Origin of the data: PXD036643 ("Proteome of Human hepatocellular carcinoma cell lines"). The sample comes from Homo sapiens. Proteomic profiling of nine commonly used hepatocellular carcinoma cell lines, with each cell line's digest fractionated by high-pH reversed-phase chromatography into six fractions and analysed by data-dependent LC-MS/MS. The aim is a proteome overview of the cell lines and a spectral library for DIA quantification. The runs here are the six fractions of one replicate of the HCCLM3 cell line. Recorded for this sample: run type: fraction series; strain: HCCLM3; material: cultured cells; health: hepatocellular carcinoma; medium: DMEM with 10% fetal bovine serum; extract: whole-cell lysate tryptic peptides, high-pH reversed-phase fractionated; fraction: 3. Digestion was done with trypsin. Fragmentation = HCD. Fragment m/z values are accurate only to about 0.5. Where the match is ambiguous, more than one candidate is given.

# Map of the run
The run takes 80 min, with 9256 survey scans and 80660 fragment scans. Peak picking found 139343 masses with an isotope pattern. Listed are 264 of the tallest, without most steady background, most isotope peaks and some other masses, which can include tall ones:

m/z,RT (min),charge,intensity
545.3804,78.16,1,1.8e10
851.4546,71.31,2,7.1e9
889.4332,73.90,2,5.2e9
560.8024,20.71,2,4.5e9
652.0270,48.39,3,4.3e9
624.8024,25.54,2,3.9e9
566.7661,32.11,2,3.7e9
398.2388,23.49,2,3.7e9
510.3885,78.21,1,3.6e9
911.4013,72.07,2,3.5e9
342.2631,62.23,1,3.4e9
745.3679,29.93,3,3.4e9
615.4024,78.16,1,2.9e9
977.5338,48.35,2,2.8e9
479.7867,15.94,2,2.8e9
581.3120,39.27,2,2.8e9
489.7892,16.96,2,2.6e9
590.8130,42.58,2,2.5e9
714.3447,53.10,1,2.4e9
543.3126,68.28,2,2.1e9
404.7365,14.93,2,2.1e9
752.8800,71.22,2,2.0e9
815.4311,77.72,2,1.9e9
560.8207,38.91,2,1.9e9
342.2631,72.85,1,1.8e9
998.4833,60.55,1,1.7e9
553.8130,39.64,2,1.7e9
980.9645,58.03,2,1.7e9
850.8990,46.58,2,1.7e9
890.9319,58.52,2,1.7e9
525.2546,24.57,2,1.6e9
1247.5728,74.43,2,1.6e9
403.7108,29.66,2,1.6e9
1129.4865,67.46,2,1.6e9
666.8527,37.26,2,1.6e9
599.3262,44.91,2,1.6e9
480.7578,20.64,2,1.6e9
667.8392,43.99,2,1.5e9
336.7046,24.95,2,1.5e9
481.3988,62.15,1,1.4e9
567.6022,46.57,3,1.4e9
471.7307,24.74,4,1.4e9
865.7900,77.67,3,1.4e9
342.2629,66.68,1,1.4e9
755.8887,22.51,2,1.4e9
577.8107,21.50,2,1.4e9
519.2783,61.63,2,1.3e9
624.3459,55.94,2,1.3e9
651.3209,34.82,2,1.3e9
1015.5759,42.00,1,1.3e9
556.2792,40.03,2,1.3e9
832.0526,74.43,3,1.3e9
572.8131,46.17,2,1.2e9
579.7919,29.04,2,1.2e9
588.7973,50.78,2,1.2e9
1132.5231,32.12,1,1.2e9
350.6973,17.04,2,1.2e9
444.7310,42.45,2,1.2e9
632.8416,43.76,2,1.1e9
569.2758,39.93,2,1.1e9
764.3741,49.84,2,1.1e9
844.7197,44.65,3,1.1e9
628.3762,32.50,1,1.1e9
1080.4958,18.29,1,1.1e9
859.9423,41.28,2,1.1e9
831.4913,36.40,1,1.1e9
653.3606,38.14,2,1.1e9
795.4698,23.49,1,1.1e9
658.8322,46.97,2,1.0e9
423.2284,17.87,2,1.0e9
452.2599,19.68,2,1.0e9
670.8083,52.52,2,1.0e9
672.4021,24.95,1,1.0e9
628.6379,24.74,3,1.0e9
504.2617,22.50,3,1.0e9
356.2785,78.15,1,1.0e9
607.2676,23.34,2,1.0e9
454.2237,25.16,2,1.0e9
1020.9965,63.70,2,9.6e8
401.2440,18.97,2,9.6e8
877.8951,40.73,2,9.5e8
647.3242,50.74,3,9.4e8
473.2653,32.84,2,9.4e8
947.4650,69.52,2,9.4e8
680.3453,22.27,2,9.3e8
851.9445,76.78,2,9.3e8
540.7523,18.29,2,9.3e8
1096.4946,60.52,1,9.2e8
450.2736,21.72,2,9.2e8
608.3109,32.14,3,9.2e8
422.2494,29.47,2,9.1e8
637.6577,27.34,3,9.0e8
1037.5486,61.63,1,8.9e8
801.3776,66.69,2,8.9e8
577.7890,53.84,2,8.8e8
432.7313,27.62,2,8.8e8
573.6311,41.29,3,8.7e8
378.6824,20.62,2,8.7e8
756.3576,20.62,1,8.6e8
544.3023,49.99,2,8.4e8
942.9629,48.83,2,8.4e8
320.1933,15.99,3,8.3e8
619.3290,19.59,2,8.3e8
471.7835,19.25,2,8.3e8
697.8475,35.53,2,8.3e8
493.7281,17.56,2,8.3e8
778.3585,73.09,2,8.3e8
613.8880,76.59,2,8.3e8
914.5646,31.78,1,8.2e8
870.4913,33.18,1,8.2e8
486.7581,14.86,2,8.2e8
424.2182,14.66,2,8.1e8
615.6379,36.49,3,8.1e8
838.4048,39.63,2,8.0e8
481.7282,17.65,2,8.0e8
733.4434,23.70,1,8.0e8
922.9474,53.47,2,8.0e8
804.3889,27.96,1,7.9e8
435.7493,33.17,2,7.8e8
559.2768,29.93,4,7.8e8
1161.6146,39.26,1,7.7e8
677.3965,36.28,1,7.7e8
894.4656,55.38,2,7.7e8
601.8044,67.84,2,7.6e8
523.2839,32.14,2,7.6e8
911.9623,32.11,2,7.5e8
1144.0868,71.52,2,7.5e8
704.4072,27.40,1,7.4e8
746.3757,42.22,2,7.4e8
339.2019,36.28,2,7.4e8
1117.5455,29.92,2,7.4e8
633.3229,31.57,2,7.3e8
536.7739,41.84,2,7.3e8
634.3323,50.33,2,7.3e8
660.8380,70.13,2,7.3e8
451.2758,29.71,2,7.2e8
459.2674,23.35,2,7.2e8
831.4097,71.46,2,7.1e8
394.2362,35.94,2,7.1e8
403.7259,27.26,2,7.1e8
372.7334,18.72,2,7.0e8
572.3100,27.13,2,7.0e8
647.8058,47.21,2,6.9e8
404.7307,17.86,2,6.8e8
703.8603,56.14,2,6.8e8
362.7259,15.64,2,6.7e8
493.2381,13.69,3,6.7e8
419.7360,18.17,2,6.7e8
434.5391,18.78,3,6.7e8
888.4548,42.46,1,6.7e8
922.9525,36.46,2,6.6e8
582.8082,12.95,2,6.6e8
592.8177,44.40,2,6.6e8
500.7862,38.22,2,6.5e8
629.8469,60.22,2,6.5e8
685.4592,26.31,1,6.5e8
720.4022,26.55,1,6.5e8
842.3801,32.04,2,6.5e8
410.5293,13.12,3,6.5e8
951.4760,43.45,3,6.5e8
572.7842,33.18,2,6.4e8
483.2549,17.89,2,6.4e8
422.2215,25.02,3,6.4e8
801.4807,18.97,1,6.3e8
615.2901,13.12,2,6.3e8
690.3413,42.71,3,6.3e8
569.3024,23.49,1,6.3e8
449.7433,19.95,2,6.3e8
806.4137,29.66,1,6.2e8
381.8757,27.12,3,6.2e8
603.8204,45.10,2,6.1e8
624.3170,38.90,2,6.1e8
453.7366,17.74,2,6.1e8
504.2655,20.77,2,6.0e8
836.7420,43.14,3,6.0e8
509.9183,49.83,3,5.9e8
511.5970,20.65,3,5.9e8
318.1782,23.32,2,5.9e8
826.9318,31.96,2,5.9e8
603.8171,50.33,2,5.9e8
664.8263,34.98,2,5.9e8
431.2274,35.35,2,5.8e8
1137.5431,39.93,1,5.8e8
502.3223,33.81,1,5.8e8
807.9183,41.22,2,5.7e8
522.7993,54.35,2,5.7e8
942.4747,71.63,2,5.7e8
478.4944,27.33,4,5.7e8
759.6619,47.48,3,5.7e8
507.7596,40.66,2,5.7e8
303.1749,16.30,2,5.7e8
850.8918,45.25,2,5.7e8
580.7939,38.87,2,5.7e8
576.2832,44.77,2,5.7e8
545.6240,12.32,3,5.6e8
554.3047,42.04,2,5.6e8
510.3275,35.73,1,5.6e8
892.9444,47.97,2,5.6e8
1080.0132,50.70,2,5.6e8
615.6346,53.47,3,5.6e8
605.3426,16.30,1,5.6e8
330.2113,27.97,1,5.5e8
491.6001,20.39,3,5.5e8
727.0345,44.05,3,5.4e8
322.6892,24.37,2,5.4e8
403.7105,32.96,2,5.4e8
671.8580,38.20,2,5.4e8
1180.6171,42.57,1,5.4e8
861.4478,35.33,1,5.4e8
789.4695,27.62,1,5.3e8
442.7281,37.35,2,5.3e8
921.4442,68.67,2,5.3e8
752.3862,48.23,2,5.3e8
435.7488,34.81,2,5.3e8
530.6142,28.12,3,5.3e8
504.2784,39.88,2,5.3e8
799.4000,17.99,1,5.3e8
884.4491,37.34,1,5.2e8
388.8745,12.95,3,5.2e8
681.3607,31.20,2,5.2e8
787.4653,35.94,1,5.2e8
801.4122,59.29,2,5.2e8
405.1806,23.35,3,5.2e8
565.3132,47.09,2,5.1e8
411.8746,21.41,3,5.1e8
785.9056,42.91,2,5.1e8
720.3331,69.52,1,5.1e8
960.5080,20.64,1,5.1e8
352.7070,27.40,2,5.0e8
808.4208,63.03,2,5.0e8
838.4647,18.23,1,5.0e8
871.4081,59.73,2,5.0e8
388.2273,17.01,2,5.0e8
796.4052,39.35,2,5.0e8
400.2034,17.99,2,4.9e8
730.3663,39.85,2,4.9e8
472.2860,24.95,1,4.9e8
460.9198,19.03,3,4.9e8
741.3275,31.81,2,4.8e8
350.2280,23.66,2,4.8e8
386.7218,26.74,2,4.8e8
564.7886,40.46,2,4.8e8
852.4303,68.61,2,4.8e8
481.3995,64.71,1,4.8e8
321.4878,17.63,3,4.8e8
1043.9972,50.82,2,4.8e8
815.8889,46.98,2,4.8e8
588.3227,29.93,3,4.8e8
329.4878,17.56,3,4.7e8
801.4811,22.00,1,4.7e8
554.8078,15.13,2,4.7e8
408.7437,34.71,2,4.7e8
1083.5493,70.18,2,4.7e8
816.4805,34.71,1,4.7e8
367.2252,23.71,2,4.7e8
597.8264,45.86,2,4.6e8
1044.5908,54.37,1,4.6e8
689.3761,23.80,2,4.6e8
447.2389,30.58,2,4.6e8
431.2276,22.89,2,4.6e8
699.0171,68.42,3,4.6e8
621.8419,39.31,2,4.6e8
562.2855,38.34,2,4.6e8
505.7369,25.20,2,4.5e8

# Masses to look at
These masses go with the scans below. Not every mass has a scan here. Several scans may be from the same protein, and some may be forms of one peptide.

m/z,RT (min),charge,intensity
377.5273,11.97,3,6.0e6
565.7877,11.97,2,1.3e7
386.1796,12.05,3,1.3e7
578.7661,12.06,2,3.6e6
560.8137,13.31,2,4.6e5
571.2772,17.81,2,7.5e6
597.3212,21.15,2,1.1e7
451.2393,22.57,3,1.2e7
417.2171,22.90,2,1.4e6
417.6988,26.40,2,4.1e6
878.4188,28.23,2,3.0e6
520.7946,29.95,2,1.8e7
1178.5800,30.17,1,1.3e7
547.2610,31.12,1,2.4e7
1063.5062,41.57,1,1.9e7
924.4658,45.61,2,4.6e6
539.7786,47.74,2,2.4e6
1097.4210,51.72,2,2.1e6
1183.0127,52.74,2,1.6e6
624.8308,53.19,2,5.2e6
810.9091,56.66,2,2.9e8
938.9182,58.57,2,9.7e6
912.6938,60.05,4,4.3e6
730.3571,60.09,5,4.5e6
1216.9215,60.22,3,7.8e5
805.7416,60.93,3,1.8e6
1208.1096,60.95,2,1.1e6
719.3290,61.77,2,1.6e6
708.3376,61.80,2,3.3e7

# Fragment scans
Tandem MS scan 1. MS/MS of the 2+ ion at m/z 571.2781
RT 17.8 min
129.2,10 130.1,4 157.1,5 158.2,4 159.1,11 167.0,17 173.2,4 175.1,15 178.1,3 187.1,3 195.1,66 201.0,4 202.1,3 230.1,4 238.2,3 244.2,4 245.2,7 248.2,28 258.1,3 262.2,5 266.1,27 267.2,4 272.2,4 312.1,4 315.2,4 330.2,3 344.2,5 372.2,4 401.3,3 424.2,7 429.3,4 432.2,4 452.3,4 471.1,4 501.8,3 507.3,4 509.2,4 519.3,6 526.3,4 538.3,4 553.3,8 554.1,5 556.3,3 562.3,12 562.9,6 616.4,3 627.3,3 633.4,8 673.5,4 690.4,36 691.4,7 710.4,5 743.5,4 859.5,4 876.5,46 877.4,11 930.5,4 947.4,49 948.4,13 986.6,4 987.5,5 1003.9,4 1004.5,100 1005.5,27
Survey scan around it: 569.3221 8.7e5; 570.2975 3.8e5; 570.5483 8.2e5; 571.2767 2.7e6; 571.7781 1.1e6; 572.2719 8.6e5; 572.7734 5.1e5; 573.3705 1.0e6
Assigned peaks:
y10	1004.5
b2	195.1
y9	947.4
y8	876.5
y7	690.4
b3-H2O	248.2
b3	266.1
y10 iso1	1005.5
a2	167.0
y1	175.1
y9 iso1	948.4
precursor-H2O 2+	562.3
W immonium	159.1
y8 iso1	877.4
y6	633.4
y2-NH3	245.2
y7 iso1	691.4
a4	424.2
y5	519.3
b7	710.4
y10-NH3	987.5
y1-H2O	157.1
y2	262.2
y3-NH3	344.2
b4	452.3
y10-H2O	986.6
y9-NH3	930.5
y8-NH3	859.5
y4	432.2
y2-H2O	244.2
b5	509.2
y6-NH3	616.4
Peptide call: HGAWGNSAVSR
Assignment confidence: high, 99%
Protein: Lipopolysaccharide-responsive and beige-like anchor protein (LRBA, P50851)

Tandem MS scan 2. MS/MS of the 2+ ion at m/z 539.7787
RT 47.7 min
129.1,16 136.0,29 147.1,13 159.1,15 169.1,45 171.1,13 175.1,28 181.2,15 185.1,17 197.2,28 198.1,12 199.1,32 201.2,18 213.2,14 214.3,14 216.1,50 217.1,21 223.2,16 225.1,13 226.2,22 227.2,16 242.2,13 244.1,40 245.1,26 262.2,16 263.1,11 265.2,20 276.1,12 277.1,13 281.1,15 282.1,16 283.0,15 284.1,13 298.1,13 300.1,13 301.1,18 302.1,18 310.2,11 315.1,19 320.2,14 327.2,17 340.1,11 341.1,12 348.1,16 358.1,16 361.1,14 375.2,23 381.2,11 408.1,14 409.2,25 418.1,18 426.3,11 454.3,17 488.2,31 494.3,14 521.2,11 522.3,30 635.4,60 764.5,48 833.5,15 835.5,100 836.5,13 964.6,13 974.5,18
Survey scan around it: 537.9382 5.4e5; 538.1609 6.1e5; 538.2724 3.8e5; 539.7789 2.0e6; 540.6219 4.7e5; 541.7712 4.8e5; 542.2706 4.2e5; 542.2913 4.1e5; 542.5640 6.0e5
Assigned peaks:
y7	835.5
y5	635.4
a2	216.1
y6	764.5
b2	244.1
y4	488.2
y1	175.1
y3	375.2
b2-H2O	226.2
b3	315.1
y2	262.2
b3-NH3	298.1
y8	964.6
y7 iso1	836.5
Peptide call: NEAEFILSR
Assignment confidence: high, 99%
Protein: Lipopolysaccharide-responsive and beige-like anchor protein (LRBA, P50851)

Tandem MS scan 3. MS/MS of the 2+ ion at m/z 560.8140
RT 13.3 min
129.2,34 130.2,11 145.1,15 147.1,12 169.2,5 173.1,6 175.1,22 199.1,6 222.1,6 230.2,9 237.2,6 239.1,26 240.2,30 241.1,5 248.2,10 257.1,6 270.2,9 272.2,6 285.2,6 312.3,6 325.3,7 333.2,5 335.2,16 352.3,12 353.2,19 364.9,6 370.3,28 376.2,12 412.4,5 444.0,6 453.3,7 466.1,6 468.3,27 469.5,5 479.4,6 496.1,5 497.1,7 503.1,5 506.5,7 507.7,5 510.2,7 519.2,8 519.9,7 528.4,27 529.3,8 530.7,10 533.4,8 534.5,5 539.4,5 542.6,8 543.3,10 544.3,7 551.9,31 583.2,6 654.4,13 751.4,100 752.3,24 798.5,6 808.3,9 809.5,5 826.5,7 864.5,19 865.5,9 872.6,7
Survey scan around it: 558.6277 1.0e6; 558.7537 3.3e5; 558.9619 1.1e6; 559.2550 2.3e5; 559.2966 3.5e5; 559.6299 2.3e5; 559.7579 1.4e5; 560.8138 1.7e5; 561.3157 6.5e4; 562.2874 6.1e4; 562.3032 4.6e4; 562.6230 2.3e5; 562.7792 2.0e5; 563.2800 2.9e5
Assigned peaks:
y7	751.4
precursor-H2O 2+	551.9
b2-NH3	240.2
b3	370.3
y4	468.3
b2-H2O	239.1
y7 iso1	752.3
y1	175.1
y8	864.5
b3-NH3	353.2
y6	654.4
y7 2+	376.2
b3-H2O	352.3
y8 iso1	865.5
y5	583.2
b2	257.1
y2	312.3
b8	809.5
y4 iso1	469.5
Peptide call: QKIPADGVHR
Assignment confidence: high, 99%
Protein: Histone-lysine N-methyltransferase 2A (KMT2A, Q03164)

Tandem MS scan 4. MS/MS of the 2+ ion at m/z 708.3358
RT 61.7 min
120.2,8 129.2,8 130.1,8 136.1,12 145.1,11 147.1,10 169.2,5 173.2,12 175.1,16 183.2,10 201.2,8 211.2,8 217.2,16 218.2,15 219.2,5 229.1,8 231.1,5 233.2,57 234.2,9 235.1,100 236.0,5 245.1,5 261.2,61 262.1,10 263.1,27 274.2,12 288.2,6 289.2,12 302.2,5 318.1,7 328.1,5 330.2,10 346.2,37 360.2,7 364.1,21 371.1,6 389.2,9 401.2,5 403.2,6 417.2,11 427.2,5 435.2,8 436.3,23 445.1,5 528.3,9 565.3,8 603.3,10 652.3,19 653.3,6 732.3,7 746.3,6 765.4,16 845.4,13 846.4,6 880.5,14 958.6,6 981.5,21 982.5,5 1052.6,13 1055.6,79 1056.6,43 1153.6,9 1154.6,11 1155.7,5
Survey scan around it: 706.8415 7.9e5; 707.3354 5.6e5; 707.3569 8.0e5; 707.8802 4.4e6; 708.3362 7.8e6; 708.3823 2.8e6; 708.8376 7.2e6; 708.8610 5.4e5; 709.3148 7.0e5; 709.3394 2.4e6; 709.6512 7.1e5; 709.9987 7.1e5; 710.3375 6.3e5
Assigned peaks:
a2	235.1
b3-H2O	346.2
b2	263.1
y4	436.3
y9	981.5
b3	364.1
y6	652.3
y7	765.4
y2	218.2
y8	880.5
y10	1052.6
y3	289.2
b4-H2O	417.2
y1	147.1
y11	1153.6
y1-H2O	129.2
y5	565.3
y2-NH3	201.2
b4	435.2
F immonium	120.2
b7-H2O	746.3
y6 iso1	653.3
b2-H2O	245.1
y9 iso1	982.5
Peptide call: DFTATDLSEFAAK
Assignment confidence: high, 99%
Protein: 3-ketoacyl-CoA thiolase, mitochondrial (ACAA2, P42765)

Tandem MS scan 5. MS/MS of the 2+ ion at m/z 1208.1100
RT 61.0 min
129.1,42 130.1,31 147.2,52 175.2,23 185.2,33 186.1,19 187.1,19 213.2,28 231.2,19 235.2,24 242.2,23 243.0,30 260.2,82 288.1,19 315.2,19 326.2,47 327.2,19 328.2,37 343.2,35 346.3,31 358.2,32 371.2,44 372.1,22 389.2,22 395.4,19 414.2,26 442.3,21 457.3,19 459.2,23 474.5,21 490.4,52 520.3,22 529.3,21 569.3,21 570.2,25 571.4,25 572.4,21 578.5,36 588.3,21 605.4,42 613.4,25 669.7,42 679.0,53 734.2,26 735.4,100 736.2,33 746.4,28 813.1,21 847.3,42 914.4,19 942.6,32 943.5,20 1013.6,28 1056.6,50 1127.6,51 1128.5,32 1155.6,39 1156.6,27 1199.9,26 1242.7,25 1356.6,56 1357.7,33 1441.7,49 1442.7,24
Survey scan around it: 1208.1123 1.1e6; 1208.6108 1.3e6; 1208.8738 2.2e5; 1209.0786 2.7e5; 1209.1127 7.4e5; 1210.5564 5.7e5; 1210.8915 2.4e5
Assigned peaks:
b12 2+	735.4
y2	260.2
b11	1356.6
b11 2+	679.0
y4	490.4
y1	147.2
a9	1127.6
b8	1056.6
b2-NH3	326.2
y1-H2O	129.1
y5	605.4
y7	847.3
b9	1155.6
b2	343.2
b11 iso1	1357.7
b7	942.6
b9 iso1	1156.6
y6	734.2
a3	414.2
b4	571.4
b10	1242.7
y2-H2O	242.2
y3	389.2
y5-NH3	588.3
b3	442.3
b7 iso1	943.5
a2	315.2
a7	914.4
Peptide call: WRVENQENVSNLVIEDTELK
Assignment confidence: high, 99%
Protein: Adenylyl cyclase-associated protein 1 (CAP1, Q01518)

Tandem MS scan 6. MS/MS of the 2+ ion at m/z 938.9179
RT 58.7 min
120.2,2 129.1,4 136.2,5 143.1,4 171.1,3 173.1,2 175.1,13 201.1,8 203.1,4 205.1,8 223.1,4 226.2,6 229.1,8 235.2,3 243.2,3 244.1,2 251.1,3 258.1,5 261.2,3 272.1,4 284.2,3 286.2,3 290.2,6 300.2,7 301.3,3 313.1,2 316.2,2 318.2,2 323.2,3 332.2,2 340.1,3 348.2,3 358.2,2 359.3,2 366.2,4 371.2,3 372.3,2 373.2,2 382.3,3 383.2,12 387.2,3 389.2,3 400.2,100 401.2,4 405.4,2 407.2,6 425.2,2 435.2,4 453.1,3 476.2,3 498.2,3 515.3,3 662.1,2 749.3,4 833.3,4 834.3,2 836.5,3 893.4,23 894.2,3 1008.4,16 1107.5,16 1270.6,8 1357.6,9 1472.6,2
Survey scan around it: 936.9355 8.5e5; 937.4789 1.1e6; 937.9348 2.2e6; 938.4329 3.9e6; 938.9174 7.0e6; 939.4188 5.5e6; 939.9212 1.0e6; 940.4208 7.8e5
Assigned peaks:
y3	400.2
y8	893.4
y10	1107.5
y9	1008.4
y1	175.1
y3-NH3	383.2
y12	1357.6
y11	1270.6
b2	205.1
b3-H2O	300.2
a3	290.2
Y immonium	136.2
y3 iso1	401.2
y6	749.3
y7	836.5
y2-NH3	286.2
y4	515.3
b4-H2O	387.2
y4-NH3	498.2
b3	318.2
y13	1472.6
Peptide call: FGISDSYVDGSSFDPQR
Assignment confidence: high, 99%
Protein: Serine/arginine repetitive matrix protein 2 (SRRM2, Q9UQ35)

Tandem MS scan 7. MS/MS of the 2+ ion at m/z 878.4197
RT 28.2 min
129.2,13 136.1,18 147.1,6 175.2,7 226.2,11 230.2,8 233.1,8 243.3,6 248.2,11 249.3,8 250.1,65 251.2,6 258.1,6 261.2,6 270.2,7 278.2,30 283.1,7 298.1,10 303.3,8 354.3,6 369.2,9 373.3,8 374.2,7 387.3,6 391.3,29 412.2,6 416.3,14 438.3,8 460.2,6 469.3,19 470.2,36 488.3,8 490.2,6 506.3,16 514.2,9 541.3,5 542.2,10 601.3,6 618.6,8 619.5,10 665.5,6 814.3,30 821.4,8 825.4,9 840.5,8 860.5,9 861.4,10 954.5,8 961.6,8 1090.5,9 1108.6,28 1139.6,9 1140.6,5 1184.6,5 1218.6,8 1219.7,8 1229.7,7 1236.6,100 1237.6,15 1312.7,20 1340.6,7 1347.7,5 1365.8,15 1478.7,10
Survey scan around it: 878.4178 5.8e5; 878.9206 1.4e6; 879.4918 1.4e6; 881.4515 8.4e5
Assigned peaks: nothing assigned
Peptide call: unidentified

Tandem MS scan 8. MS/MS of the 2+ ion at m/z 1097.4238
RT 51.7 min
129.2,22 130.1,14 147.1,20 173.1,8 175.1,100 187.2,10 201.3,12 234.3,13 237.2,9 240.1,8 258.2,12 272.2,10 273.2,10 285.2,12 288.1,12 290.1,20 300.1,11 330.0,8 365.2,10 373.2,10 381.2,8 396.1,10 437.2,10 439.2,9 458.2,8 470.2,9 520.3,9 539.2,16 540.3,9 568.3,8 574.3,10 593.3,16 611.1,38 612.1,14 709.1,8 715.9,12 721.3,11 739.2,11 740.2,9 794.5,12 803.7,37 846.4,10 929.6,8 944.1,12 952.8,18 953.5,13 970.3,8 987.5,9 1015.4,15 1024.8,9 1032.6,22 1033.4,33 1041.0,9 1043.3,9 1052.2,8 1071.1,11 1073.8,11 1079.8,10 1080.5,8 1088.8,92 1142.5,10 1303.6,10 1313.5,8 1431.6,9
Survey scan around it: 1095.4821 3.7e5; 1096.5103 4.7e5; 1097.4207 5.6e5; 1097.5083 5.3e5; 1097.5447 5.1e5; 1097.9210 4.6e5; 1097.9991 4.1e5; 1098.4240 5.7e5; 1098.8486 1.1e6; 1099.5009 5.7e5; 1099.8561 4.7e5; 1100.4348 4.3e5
Assigned peaks:
y1	175.1
precursor-H2O 2+	1088.8
b5	611.1
y2 or b2	290.1
y17 2+ or b17 2+	952.8
b5-H2O	593.3
b5 iso1	612.1
y7-NH3	846.4
y2-NH3	273.2
y3	437.2
y4	574.3
b2-H2O or y2-H2O	272.2
b12-H2O	1313.5
Peptide call: EC[+57.0215]PSDEC[+57.0215]GAGVFMASHFDR + a sodium ion in place of a proton (+21.982 Da) (site open)
Assignment confidence: low, 40%
Other candidates: other, low, 60%
Protein: Ubiquitin-ribosomal protein eS31 fusion protein (RPS27A, P62979), if the peptide is right

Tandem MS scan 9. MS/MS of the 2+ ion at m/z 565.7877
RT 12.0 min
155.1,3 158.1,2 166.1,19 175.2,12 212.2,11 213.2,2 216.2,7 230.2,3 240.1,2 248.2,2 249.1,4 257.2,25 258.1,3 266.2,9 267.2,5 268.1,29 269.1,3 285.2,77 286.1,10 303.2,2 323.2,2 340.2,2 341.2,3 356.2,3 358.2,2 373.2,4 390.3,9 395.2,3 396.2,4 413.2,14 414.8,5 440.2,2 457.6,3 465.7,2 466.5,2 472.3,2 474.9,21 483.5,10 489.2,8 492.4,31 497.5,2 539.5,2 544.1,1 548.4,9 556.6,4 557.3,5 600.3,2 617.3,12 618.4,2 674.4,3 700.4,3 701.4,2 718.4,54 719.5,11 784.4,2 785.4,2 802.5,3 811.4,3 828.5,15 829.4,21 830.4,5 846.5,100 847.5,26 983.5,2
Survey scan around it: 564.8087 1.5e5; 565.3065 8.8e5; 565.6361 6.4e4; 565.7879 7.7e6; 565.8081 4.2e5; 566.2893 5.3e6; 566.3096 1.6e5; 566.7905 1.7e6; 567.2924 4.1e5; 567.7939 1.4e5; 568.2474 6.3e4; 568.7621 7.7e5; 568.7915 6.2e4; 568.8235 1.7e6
Assigned peaks:
y7	846.5
b2	285.2
y6	718.4
y8 2+	492.4
b2-NH3	268.1
y7 iso1	847.5
a2	257.2
y7-NH3	829.4
b7	828.5
b3	413.2
y5	617.3
y1	175.2
y6 iso1	719.5
y8-H2O 2+	483.5
y3	390.3
y4	489.2
y7-NH3 iso1	830.4
y3-NH3	373.2
b3-NH3	396.2
b3-H2O	395.2
b7-NH3	811.4
y6-H2O	700.4
y5-NH3	600.3
y8	983.5
y2	303.2
y5 iso1	618.4
Peptide call: FHQTQVSQR
Assignment confidence: high, 99%
Protein: FAST kinase domain-containing protein 4 (TBRG4, Q969Z0)

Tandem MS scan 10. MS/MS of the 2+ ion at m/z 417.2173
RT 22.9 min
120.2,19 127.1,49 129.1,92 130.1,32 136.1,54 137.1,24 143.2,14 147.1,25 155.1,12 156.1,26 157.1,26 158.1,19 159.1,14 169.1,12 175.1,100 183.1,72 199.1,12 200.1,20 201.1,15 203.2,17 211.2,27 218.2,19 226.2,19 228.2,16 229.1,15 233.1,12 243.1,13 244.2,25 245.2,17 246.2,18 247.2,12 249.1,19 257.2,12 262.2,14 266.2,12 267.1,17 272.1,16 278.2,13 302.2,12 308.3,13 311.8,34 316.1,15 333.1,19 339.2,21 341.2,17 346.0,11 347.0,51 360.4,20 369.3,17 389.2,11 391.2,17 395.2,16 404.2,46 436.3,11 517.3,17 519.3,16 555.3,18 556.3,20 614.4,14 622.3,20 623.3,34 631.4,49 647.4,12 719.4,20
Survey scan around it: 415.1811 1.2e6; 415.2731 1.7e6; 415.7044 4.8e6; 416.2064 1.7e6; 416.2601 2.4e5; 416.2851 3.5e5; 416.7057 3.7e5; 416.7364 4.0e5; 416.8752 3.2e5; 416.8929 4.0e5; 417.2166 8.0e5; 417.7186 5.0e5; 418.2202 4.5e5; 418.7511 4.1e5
Assigned peaks:
y1 or a2	175.1
y6	631.4
y4	404.2
y3	333.1
y2	246.2
b2	203.2
y5	517.3
y2-H2O	228.2
Peptide call: AMNLASAR
Assignment confidence: high, 99%
Protein: Serine/arginine repetitive matrix protein 2 (SRRM2, Q9UQ35)

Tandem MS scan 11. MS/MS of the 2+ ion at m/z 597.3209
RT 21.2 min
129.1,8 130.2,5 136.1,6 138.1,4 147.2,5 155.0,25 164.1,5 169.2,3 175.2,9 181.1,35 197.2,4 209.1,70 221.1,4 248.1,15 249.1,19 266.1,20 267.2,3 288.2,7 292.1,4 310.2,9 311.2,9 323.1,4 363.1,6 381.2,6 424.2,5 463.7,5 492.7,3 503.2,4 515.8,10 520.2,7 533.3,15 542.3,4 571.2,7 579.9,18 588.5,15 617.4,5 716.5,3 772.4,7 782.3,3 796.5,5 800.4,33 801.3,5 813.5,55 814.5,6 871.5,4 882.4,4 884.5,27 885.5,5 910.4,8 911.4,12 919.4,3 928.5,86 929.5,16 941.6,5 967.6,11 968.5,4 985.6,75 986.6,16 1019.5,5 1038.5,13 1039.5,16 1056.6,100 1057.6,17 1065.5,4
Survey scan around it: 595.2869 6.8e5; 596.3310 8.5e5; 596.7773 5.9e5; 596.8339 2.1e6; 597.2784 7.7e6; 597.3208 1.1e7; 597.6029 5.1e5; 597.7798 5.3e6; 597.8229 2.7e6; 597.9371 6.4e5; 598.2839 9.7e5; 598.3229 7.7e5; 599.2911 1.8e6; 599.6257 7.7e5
Assigned peaks:
y11	1056.6
y10	985.6
b2	209.1
y8	813.5
a2	181.1
y9	884.5
y11 iso1	1057.6
y11-NH3	1039.5
y10 iso1	986.6
precursor-H2O 2+	588.5
y11-H2O	1038.5
y10-H2O	967.6
b3	310.2
y1	175.2
b4-H2O	363.1
y8 iso1	814.5
b4	381.2
y6	617.4
y9 iso1	885.5
y8-NH3	796.5
b11	1019.5
y5	503.2
b3-H2O	292.1
y7	716.5
Peptide call: HATAPVNIAGSR
Assignment confidence: high, 99%
Protein: Serine/arginine repetitive matrix protein 2 (SRRM2, Q9UQ35)

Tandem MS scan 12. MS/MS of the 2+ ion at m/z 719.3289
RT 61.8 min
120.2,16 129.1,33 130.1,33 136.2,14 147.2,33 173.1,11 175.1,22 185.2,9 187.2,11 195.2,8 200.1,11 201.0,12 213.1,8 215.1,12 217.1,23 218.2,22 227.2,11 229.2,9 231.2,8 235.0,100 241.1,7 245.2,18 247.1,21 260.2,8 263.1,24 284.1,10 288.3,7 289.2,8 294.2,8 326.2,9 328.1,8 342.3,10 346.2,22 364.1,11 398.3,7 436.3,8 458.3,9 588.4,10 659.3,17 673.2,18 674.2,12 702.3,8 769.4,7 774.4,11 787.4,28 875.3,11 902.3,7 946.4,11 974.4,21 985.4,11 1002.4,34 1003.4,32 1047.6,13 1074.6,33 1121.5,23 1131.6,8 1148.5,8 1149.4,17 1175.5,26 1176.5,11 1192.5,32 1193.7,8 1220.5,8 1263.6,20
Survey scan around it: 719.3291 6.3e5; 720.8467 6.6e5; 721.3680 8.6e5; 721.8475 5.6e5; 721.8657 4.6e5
Compared with scan 4, this peptide measures about 21.99 Da heavier. Recurring here: that scan's b2, b3, y1, y2, y3 and y4. Shifted by that mass: scan 4's y7 to 787.4, y8 to 902.3, y10 to 1074.6, y11 to 1175.5.
Assigned peaks:
a2	235.0
b9	1002.4
y1	147.2
y10	1074.6
y1-NH3	130.1
y1-H2O	129.1
a11	1192.5
y7	787.4
y11	1175.5
b2	263.1
a10	1121.5
y2	218.2
b3-H2O	346.2
a9	974.4
b2-H2O	245.2
b10	1149.4
F immonium	120.2
y2-NH3	201.0
b3	364.1
y11 iso1	1176.5
y2-H2O	200.1
y9-H2O or b9-NH3	985.4
y11 2+	588.4
b11	1220.5
b10-H2O	1131.6
y4	436.3
y3	289.2
y7-H2O	769.4
y8	902.3
Peptide call: DFTATDLSEFAAK with a sodium ion in place of a proton (+21.982 Da); the site is not settled
Assignment confidence: fairly high, 90%
Protein: 3-ketoacyl-CoA thiolase, mitochondrial (ACAA2, P42765)

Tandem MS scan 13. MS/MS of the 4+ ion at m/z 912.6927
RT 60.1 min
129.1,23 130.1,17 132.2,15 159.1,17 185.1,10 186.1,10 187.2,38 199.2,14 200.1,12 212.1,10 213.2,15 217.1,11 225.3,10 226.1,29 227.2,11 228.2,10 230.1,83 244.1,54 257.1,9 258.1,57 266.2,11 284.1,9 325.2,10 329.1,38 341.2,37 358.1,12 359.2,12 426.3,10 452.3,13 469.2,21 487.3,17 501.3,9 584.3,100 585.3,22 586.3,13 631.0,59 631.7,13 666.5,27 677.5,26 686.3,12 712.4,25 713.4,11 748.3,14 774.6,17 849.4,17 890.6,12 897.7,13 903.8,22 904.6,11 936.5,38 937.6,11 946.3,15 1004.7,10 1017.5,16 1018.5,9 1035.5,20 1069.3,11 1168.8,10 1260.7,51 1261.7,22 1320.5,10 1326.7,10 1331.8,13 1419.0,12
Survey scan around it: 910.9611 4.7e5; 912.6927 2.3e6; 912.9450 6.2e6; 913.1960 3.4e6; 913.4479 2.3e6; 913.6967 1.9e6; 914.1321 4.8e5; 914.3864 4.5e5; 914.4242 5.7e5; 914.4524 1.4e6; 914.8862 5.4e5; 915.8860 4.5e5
Assigned peaks:
y6	584.3
a2	230.1
y12 2+	631.0
b2	258.1
y2	244.1
y12	1260.7
y3 2+	187.2
y9	936.5
b3-H2O	341.2
y2-H2O	226.1
y13 2+	666.5
y7	712.4
y1-H2O	129.1
y6 iso1	585.3
y12 iso1	1261.7
b4-H2O or y5-H2O	469.2
y10	1035.5
y8	849.4
y15 2+	774.6
y5 or b4	487.3
W immonium	159.1
y13	1331.8
y17 2+	897.7
y27 2+	1419.0
b3	359.2
y20 2+	1069.3
y7 iso1	713.4
y9 iso1	937.6
y19 2+	1004.7
y22 2+	1168.8
Peptide call: AWTQVLLGQAEDKAEVDMDTDAPQVSHKPGGEPK
Assignment confidence: high, 99%
Protein: Cytoplasmic dynein 1 heavy chain 1 (DYNC1H1, Q14204)

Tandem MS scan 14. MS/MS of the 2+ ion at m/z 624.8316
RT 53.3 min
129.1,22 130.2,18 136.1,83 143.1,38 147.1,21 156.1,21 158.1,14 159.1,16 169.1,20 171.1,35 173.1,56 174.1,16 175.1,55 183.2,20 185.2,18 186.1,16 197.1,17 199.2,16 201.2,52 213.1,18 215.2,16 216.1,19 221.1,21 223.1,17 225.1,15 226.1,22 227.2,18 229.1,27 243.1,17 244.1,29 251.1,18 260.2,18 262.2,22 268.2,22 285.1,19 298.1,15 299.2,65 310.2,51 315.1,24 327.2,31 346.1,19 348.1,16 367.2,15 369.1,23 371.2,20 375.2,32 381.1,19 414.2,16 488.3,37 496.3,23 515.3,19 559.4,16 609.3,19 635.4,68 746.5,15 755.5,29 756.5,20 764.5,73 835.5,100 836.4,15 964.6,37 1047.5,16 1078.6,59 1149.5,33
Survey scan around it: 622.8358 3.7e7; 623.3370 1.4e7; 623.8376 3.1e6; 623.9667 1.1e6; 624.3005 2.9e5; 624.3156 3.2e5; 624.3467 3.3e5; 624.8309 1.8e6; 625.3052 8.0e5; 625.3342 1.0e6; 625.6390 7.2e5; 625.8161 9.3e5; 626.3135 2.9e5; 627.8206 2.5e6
Compared with scan 2, the neutral mass is about 170.11 Da heavier. Shared peaks include scan 2's y1, y2, y3, y4, y5, y6, y7 and y8. Moved by the same mass: scan 2's b2 to 414.2 (b4 here).
Assigned peaks:
y7	835.5
y6	764.5
y5	635.4
y9	1078.6
y1	175.1
a2	143.1
y8	964.6
y4	488.3
b2	171.1
y10	1149.5
y3	375.2
y2-H2O	244.1
b3-NH3	268.2
y2	262.2
b3	285.1
b4	414.2
y6-H2O	746.5
y7 iso1	836.4
y1-NH3	158.1
Peptide call: VANEAEFILSR
Assignment confidence: high, 99%
Protein: Lipopolysaccharide-responsive and beige-like anchor protein (LRBA, P50851)

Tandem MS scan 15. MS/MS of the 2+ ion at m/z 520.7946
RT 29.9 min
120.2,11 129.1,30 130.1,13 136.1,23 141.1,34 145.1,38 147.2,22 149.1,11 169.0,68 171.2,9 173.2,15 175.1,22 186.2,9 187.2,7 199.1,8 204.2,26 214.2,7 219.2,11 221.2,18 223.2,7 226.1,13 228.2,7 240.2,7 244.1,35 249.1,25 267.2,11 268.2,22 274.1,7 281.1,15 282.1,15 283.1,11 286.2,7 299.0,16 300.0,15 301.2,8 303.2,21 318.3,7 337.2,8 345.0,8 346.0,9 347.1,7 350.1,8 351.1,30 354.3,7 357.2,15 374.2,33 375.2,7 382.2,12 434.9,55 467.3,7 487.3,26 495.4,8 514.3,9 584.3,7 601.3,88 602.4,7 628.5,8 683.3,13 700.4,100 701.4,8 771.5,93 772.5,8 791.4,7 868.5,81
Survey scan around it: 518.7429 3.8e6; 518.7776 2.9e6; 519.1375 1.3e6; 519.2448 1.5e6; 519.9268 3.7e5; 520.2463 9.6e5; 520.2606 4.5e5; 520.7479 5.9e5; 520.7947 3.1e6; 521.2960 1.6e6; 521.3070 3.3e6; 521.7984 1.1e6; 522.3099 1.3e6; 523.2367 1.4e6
Assigned peaks:
y7	700.4
y8	771.5
y6	601.3
y9	868.5
y9 2+	434.9
a2	145.1
y5 2+	244.1
y4	374.2
y5	487.3
y1	175.1
y3	303.2
b2	173.2
y4-NH3	357.2
y8 iso1	772.5
y7 iso1	701.4
y4 iso1	375.2
y6-NH3	584.3
y6 iso1	602.4
y2-H2O	228.2
y3-NH3	286.2
Peptide call: TAPAVNLAGAR
Assignment confidence: high, 99%
Protein: Serine/arginine repetitive matrix protein 2 (SRRM2, Q9UQ35)

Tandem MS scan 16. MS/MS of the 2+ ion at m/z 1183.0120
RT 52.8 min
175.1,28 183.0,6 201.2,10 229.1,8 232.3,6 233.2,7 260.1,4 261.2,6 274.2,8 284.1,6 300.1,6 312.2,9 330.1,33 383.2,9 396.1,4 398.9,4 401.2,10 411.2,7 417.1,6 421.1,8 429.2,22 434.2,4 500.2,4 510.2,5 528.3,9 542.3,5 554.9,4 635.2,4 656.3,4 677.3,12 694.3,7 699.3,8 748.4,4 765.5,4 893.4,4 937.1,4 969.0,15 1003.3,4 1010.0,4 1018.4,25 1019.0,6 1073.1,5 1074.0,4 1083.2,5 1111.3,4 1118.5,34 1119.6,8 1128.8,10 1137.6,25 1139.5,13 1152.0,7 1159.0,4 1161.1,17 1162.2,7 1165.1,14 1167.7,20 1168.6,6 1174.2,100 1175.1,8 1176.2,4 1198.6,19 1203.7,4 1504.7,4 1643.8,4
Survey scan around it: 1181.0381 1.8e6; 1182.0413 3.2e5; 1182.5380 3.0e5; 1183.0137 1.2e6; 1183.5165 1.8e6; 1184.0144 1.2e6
Assigned peaks: nothing assigned
Peptide call: unidentified

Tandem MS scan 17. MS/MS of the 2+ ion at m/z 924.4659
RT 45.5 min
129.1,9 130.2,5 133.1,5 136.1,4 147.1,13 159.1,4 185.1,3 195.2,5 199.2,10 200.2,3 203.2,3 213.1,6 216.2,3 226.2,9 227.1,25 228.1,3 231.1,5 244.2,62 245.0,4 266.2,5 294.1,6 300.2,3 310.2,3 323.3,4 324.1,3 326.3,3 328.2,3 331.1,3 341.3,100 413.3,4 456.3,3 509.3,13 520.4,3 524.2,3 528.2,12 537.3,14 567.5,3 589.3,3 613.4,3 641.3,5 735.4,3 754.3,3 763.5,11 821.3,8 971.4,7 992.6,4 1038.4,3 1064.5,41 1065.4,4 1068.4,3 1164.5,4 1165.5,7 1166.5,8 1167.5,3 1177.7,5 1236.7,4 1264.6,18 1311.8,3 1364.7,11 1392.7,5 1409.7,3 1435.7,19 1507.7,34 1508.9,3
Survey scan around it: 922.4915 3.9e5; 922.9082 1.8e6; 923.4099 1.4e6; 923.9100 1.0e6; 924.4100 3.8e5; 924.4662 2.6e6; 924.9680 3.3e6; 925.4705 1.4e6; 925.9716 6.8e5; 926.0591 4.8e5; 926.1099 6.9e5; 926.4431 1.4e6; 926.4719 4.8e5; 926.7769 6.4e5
Assigned peaks:
y3 or b3	341.3
y2 or b2	244.2
b9	1064.5
y13	1507.7
b2-NH3 or y2-NH3	227.1
b11	1264.6
b5	537.3
a5	509.3
y1	147.1
a12	1364.7
b7	763.5
b2-H2O or y2-H2O	226.2
y1-H2O	129.1
b10	1177.7
W immonium	159.1
b9 iso1	1065.4
a11	1236.7
a7	735.4
y9-NH3	1068.4
b5-NH3	520.4
y4	456.3
y11	1311.8
y13 iso1	1508.9
a2	216.2
Peptide call: SRPPVPEWDISQDPPK
Assignment confidence: high, 99%
Protein: Nucleolar protein 6 (NOL6, Q9H6R4)

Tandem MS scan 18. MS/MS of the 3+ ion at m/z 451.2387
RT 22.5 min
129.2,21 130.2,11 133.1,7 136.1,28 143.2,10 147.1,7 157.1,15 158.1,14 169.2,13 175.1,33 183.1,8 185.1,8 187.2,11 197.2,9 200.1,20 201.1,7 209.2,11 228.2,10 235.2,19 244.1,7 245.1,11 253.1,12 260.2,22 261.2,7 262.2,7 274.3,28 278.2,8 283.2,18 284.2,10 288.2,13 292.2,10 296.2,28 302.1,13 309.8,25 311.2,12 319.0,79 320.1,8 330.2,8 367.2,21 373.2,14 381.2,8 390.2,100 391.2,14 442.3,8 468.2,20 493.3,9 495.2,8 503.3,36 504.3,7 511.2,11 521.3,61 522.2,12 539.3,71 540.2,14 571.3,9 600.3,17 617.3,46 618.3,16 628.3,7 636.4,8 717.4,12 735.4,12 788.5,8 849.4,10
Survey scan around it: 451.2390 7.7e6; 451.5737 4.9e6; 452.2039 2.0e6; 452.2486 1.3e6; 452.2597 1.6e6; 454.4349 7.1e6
Relative to scan 11, this peptide measures about 158.07 Da heavier. Recurring here: scan 11's y1, y5 and y6. Moved by the same mass: that scan's b2 to 367.2 (b4 here), b3 to 468.2 (b5 here), b4 to 539.3 (b6 here).
Assigned peaks:
y4	390.2
b7 2+ or y3	319.0
b6	539.3
b6-H2O	521.3
y6	617.3
y5	503.3
y1	175.1
b3	296.2
b4	367.2
b5	468.2
y6-NH3	600.3
y6 iso1	618.3
y1-H2O	157.1
y4-NH3	373.2
y4 iso1	391.2
b6 iso1	540.2
y3-NH3	302.1
b6-H2O iso1	522.2
b8	735.4
a6	511.2
y2-NH3	245.1
b9	849.4
y10 2+	493.3
b3-H2O	278.2
b7	636.4
y5 iso1	504.3
y2	262.2
y2-H2O	244.1
Peptide call: SAHATAPVNIAGSR
Assignment confidence: high, 99%
Protein: Serine/arginine repetitive matrix protein 2 (SRRM2, Q9UQ35)

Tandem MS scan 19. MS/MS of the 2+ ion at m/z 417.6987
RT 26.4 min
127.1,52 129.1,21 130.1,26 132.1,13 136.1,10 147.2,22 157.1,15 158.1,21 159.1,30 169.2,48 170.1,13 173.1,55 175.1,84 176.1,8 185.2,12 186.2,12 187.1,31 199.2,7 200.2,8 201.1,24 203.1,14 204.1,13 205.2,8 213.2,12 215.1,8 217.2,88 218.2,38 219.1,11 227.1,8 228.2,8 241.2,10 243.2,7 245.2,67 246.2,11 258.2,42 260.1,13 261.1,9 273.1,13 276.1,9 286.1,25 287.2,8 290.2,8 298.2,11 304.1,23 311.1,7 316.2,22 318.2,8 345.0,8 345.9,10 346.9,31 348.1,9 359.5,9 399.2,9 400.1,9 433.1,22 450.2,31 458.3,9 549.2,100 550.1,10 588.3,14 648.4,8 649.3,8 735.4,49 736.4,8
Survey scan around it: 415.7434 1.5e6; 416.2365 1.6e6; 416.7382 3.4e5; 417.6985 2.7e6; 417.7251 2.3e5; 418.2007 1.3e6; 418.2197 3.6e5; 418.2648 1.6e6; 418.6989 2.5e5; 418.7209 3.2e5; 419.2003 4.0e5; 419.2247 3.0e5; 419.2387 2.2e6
Assigned peaks: nothing assigned
Peptide call: none found

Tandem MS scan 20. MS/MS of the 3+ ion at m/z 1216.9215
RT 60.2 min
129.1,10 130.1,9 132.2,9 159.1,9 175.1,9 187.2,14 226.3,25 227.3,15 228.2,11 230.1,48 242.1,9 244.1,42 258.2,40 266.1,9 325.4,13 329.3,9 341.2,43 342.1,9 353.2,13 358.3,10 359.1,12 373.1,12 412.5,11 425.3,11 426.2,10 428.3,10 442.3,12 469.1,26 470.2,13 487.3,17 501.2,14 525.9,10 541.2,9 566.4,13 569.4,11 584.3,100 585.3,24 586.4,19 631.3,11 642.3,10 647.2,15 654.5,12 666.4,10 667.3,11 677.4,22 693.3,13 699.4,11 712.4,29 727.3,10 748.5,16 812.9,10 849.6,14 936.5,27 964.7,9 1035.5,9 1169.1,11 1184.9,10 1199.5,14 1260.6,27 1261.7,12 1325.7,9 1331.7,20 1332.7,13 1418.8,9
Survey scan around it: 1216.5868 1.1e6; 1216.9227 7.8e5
Assigned peaks:
y6	584.3
a2	230.1
b3-H2O	341.2
b2	258.2
y7	712.4
y12	1260.6
y9	936.5
y6 iso1	585.3
y13	1331.7
y5 or b4	487.3
y3 2+	187.2
y8	849.6
y13 iso1	1332.7
y12 iso1	1261.7
b3	359.1
y3	373.1
y8 2+	425.3
b6	699.4
y1-H2O	129.1
y13 2+	666.4
W immonium	159.1
y27 2+	1418.8
y10	1035.5
Peptide call: AWTQVLLGQAEDKAEVDMDTDAPQVSHKPGGEPK at M+1
Assignment confidence: medium, 80%
Other candidates: other, very low, 20%
Protein: Cytoplasmic dynein 1 heavy chain 1 (DYNC1H1, Q14204), if the peptide is right

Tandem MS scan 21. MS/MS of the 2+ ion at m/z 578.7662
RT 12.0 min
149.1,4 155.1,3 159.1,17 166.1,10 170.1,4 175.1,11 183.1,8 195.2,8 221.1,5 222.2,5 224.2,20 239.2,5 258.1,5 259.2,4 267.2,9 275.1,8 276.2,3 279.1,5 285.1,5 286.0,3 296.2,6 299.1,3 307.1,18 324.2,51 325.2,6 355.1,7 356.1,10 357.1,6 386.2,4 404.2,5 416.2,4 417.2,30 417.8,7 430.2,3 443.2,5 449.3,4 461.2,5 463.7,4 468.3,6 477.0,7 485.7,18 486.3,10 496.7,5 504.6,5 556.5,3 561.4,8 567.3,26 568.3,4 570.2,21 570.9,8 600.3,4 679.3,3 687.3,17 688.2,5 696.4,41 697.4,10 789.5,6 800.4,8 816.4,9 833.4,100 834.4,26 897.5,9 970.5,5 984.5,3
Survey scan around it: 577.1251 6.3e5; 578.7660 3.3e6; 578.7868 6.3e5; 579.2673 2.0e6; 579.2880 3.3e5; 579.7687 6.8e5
Assigned peaks:
y6	833.4
b2	324.2
y5	696.4
y6 2+	417.2
y6 iso1	834.4
y4	567.3
y7 2+	485.7
b2-NH3	307.1
y1	175.1
y5 iso1	697.4
y6-NH3	816.4
y4-H2O 2+	275.1
a2	296.2
b3	461.2
b3-H2O	443.2
y3	404.2
y7	970.5
y2-H2O	258.1
y4 iso1	568.3
y3-H2O	386.2
y2	276.2
y5-NH3	679.3
Peptide call: WHHEYQTR
Assignment confidence: high, 99%
Protein: Lipopolysaccharide-responsive and beige-like anchor protein (LRBA, P50851)

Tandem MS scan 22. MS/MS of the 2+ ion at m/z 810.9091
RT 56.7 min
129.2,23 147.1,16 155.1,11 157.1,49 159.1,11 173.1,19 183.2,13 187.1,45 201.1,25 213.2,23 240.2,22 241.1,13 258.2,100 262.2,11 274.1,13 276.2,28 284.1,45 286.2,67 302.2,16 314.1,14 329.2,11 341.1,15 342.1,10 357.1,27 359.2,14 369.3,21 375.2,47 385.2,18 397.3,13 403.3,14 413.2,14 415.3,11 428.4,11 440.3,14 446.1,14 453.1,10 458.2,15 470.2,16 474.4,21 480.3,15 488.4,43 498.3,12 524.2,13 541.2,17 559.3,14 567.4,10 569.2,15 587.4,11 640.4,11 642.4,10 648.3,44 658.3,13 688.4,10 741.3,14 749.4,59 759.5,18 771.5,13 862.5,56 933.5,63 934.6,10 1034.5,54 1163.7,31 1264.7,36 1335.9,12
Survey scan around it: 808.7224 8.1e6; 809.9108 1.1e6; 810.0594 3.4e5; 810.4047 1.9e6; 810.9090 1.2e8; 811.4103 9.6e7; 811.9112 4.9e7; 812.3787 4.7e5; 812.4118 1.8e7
Assigned peaks:
a3	258.2
b3	286.2
y8	933.5
y6	749.4
y7	862.5
y9	1034.5
b2	157.1
y3	375.2
y5	648.3
y4	488.4
y11	1264.7
y10	1163.7
y2	276.2
b4	357.1
a2 or y1-H2O	129.2
b8	759.5
y1	147.1
b6-H2O	569.2
b5	458.2
a6	559.3
b8-H2O	741.3
b5-H2O	440.3
a4	329.2
y8 iso1	934.6
b7	688.4
Peptide call: VGEATETALTC[+57.0215]LVEK
Assignment confidence: high, 99%
Protein: Sarcoplasmic/endoplasmic reticulum calcium ATPase 2 (ATP2A2, P16615) (or a close relative)

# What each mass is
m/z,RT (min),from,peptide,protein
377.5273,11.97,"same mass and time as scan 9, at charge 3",FHQTQVSQR,TBRG4
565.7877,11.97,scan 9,FHQTQVSQR,TBRG4
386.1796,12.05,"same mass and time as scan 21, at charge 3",WHHEYQTR,LRBA
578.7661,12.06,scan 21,WHHEYQTR,LRBA
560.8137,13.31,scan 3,QKIPADGVHR,KMT2A
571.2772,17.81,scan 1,HGAWGNSAVSR,LRBA
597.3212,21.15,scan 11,HATAPVNIAGSR,SRRM2
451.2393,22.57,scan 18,SAHATAPVNIAGSR,SRRM2
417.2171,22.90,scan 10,AMNLASAR,SRRM2
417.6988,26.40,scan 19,no label,-
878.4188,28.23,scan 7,no label,-
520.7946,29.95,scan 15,TAPAVNLAGAR,SRRM2
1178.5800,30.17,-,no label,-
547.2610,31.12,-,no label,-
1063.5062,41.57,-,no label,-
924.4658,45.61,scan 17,SRPPVPEWDISQDPPK,NOL6
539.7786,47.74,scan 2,NEAEFILSR,LRBA
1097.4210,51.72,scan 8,EC[+57.0215]PSDEC[+57.0215]GAGVFMASHFDR with a sodium ion in place of a proton (+21.982 Da); the site is not settled (only a guess),"RPS27A, if the peptide is right"
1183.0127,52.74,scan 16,no label,-
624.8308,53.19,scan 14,VANEAEFILSR,LRBA
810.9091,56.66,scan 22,VGEATETALTC[+57.0215]LVEK,ATP2A2 (or a close relative)
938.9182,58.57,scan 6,FGISDSYVDGSSFDPQR,SRRM2
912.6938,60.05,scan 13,AWTQVLLGQAEDKAEVDMDTDAPQVSHKPGGEPK,DYNC1H1
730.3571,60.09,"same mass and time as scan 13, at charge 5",AWTQVLLGQAEDKAEVDMDTDAPQVSHKPGGEPK,DYNC1H1
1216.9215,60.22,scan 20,AWTQVLLGQAEDKAEVDMDTDAPQVSHKPGGEPK at M+1 (uncertain),"DYNC1H1, if the peptide is right"
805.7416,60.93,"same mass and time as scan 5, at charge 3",WRVENQENVSNLVIEDTELK,CAP1
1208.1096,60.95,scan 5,WRVENQENVSNLVIEDTELK,CAP1
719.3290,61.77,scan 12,DFTATDLSEFAAK + a sodium ion in place of a proton (+21.982 Da) (site open),ACAA2
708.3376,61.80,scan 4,DFTATDLSEFAAK,ACAA2

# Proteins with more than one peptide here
- Scans 1, 2, 14 and 21: 4 peptides of Lipopolysaccharide-responsive and beige-like anchor protein (LRBA, P50851). These scans cover residues 1895-1905, 1965-1975 and 2855-2862 of its 2863 residues.
- Scans 6, 10, 11, 15 and 18: 5 peptides of Serine/arginine repetitive matrix protein 2 (SRRM2, Q9UQ35). These scans cover residues 139-155, 2239-2246, 2291-2301 and 2343-2356 of its 2752 residues.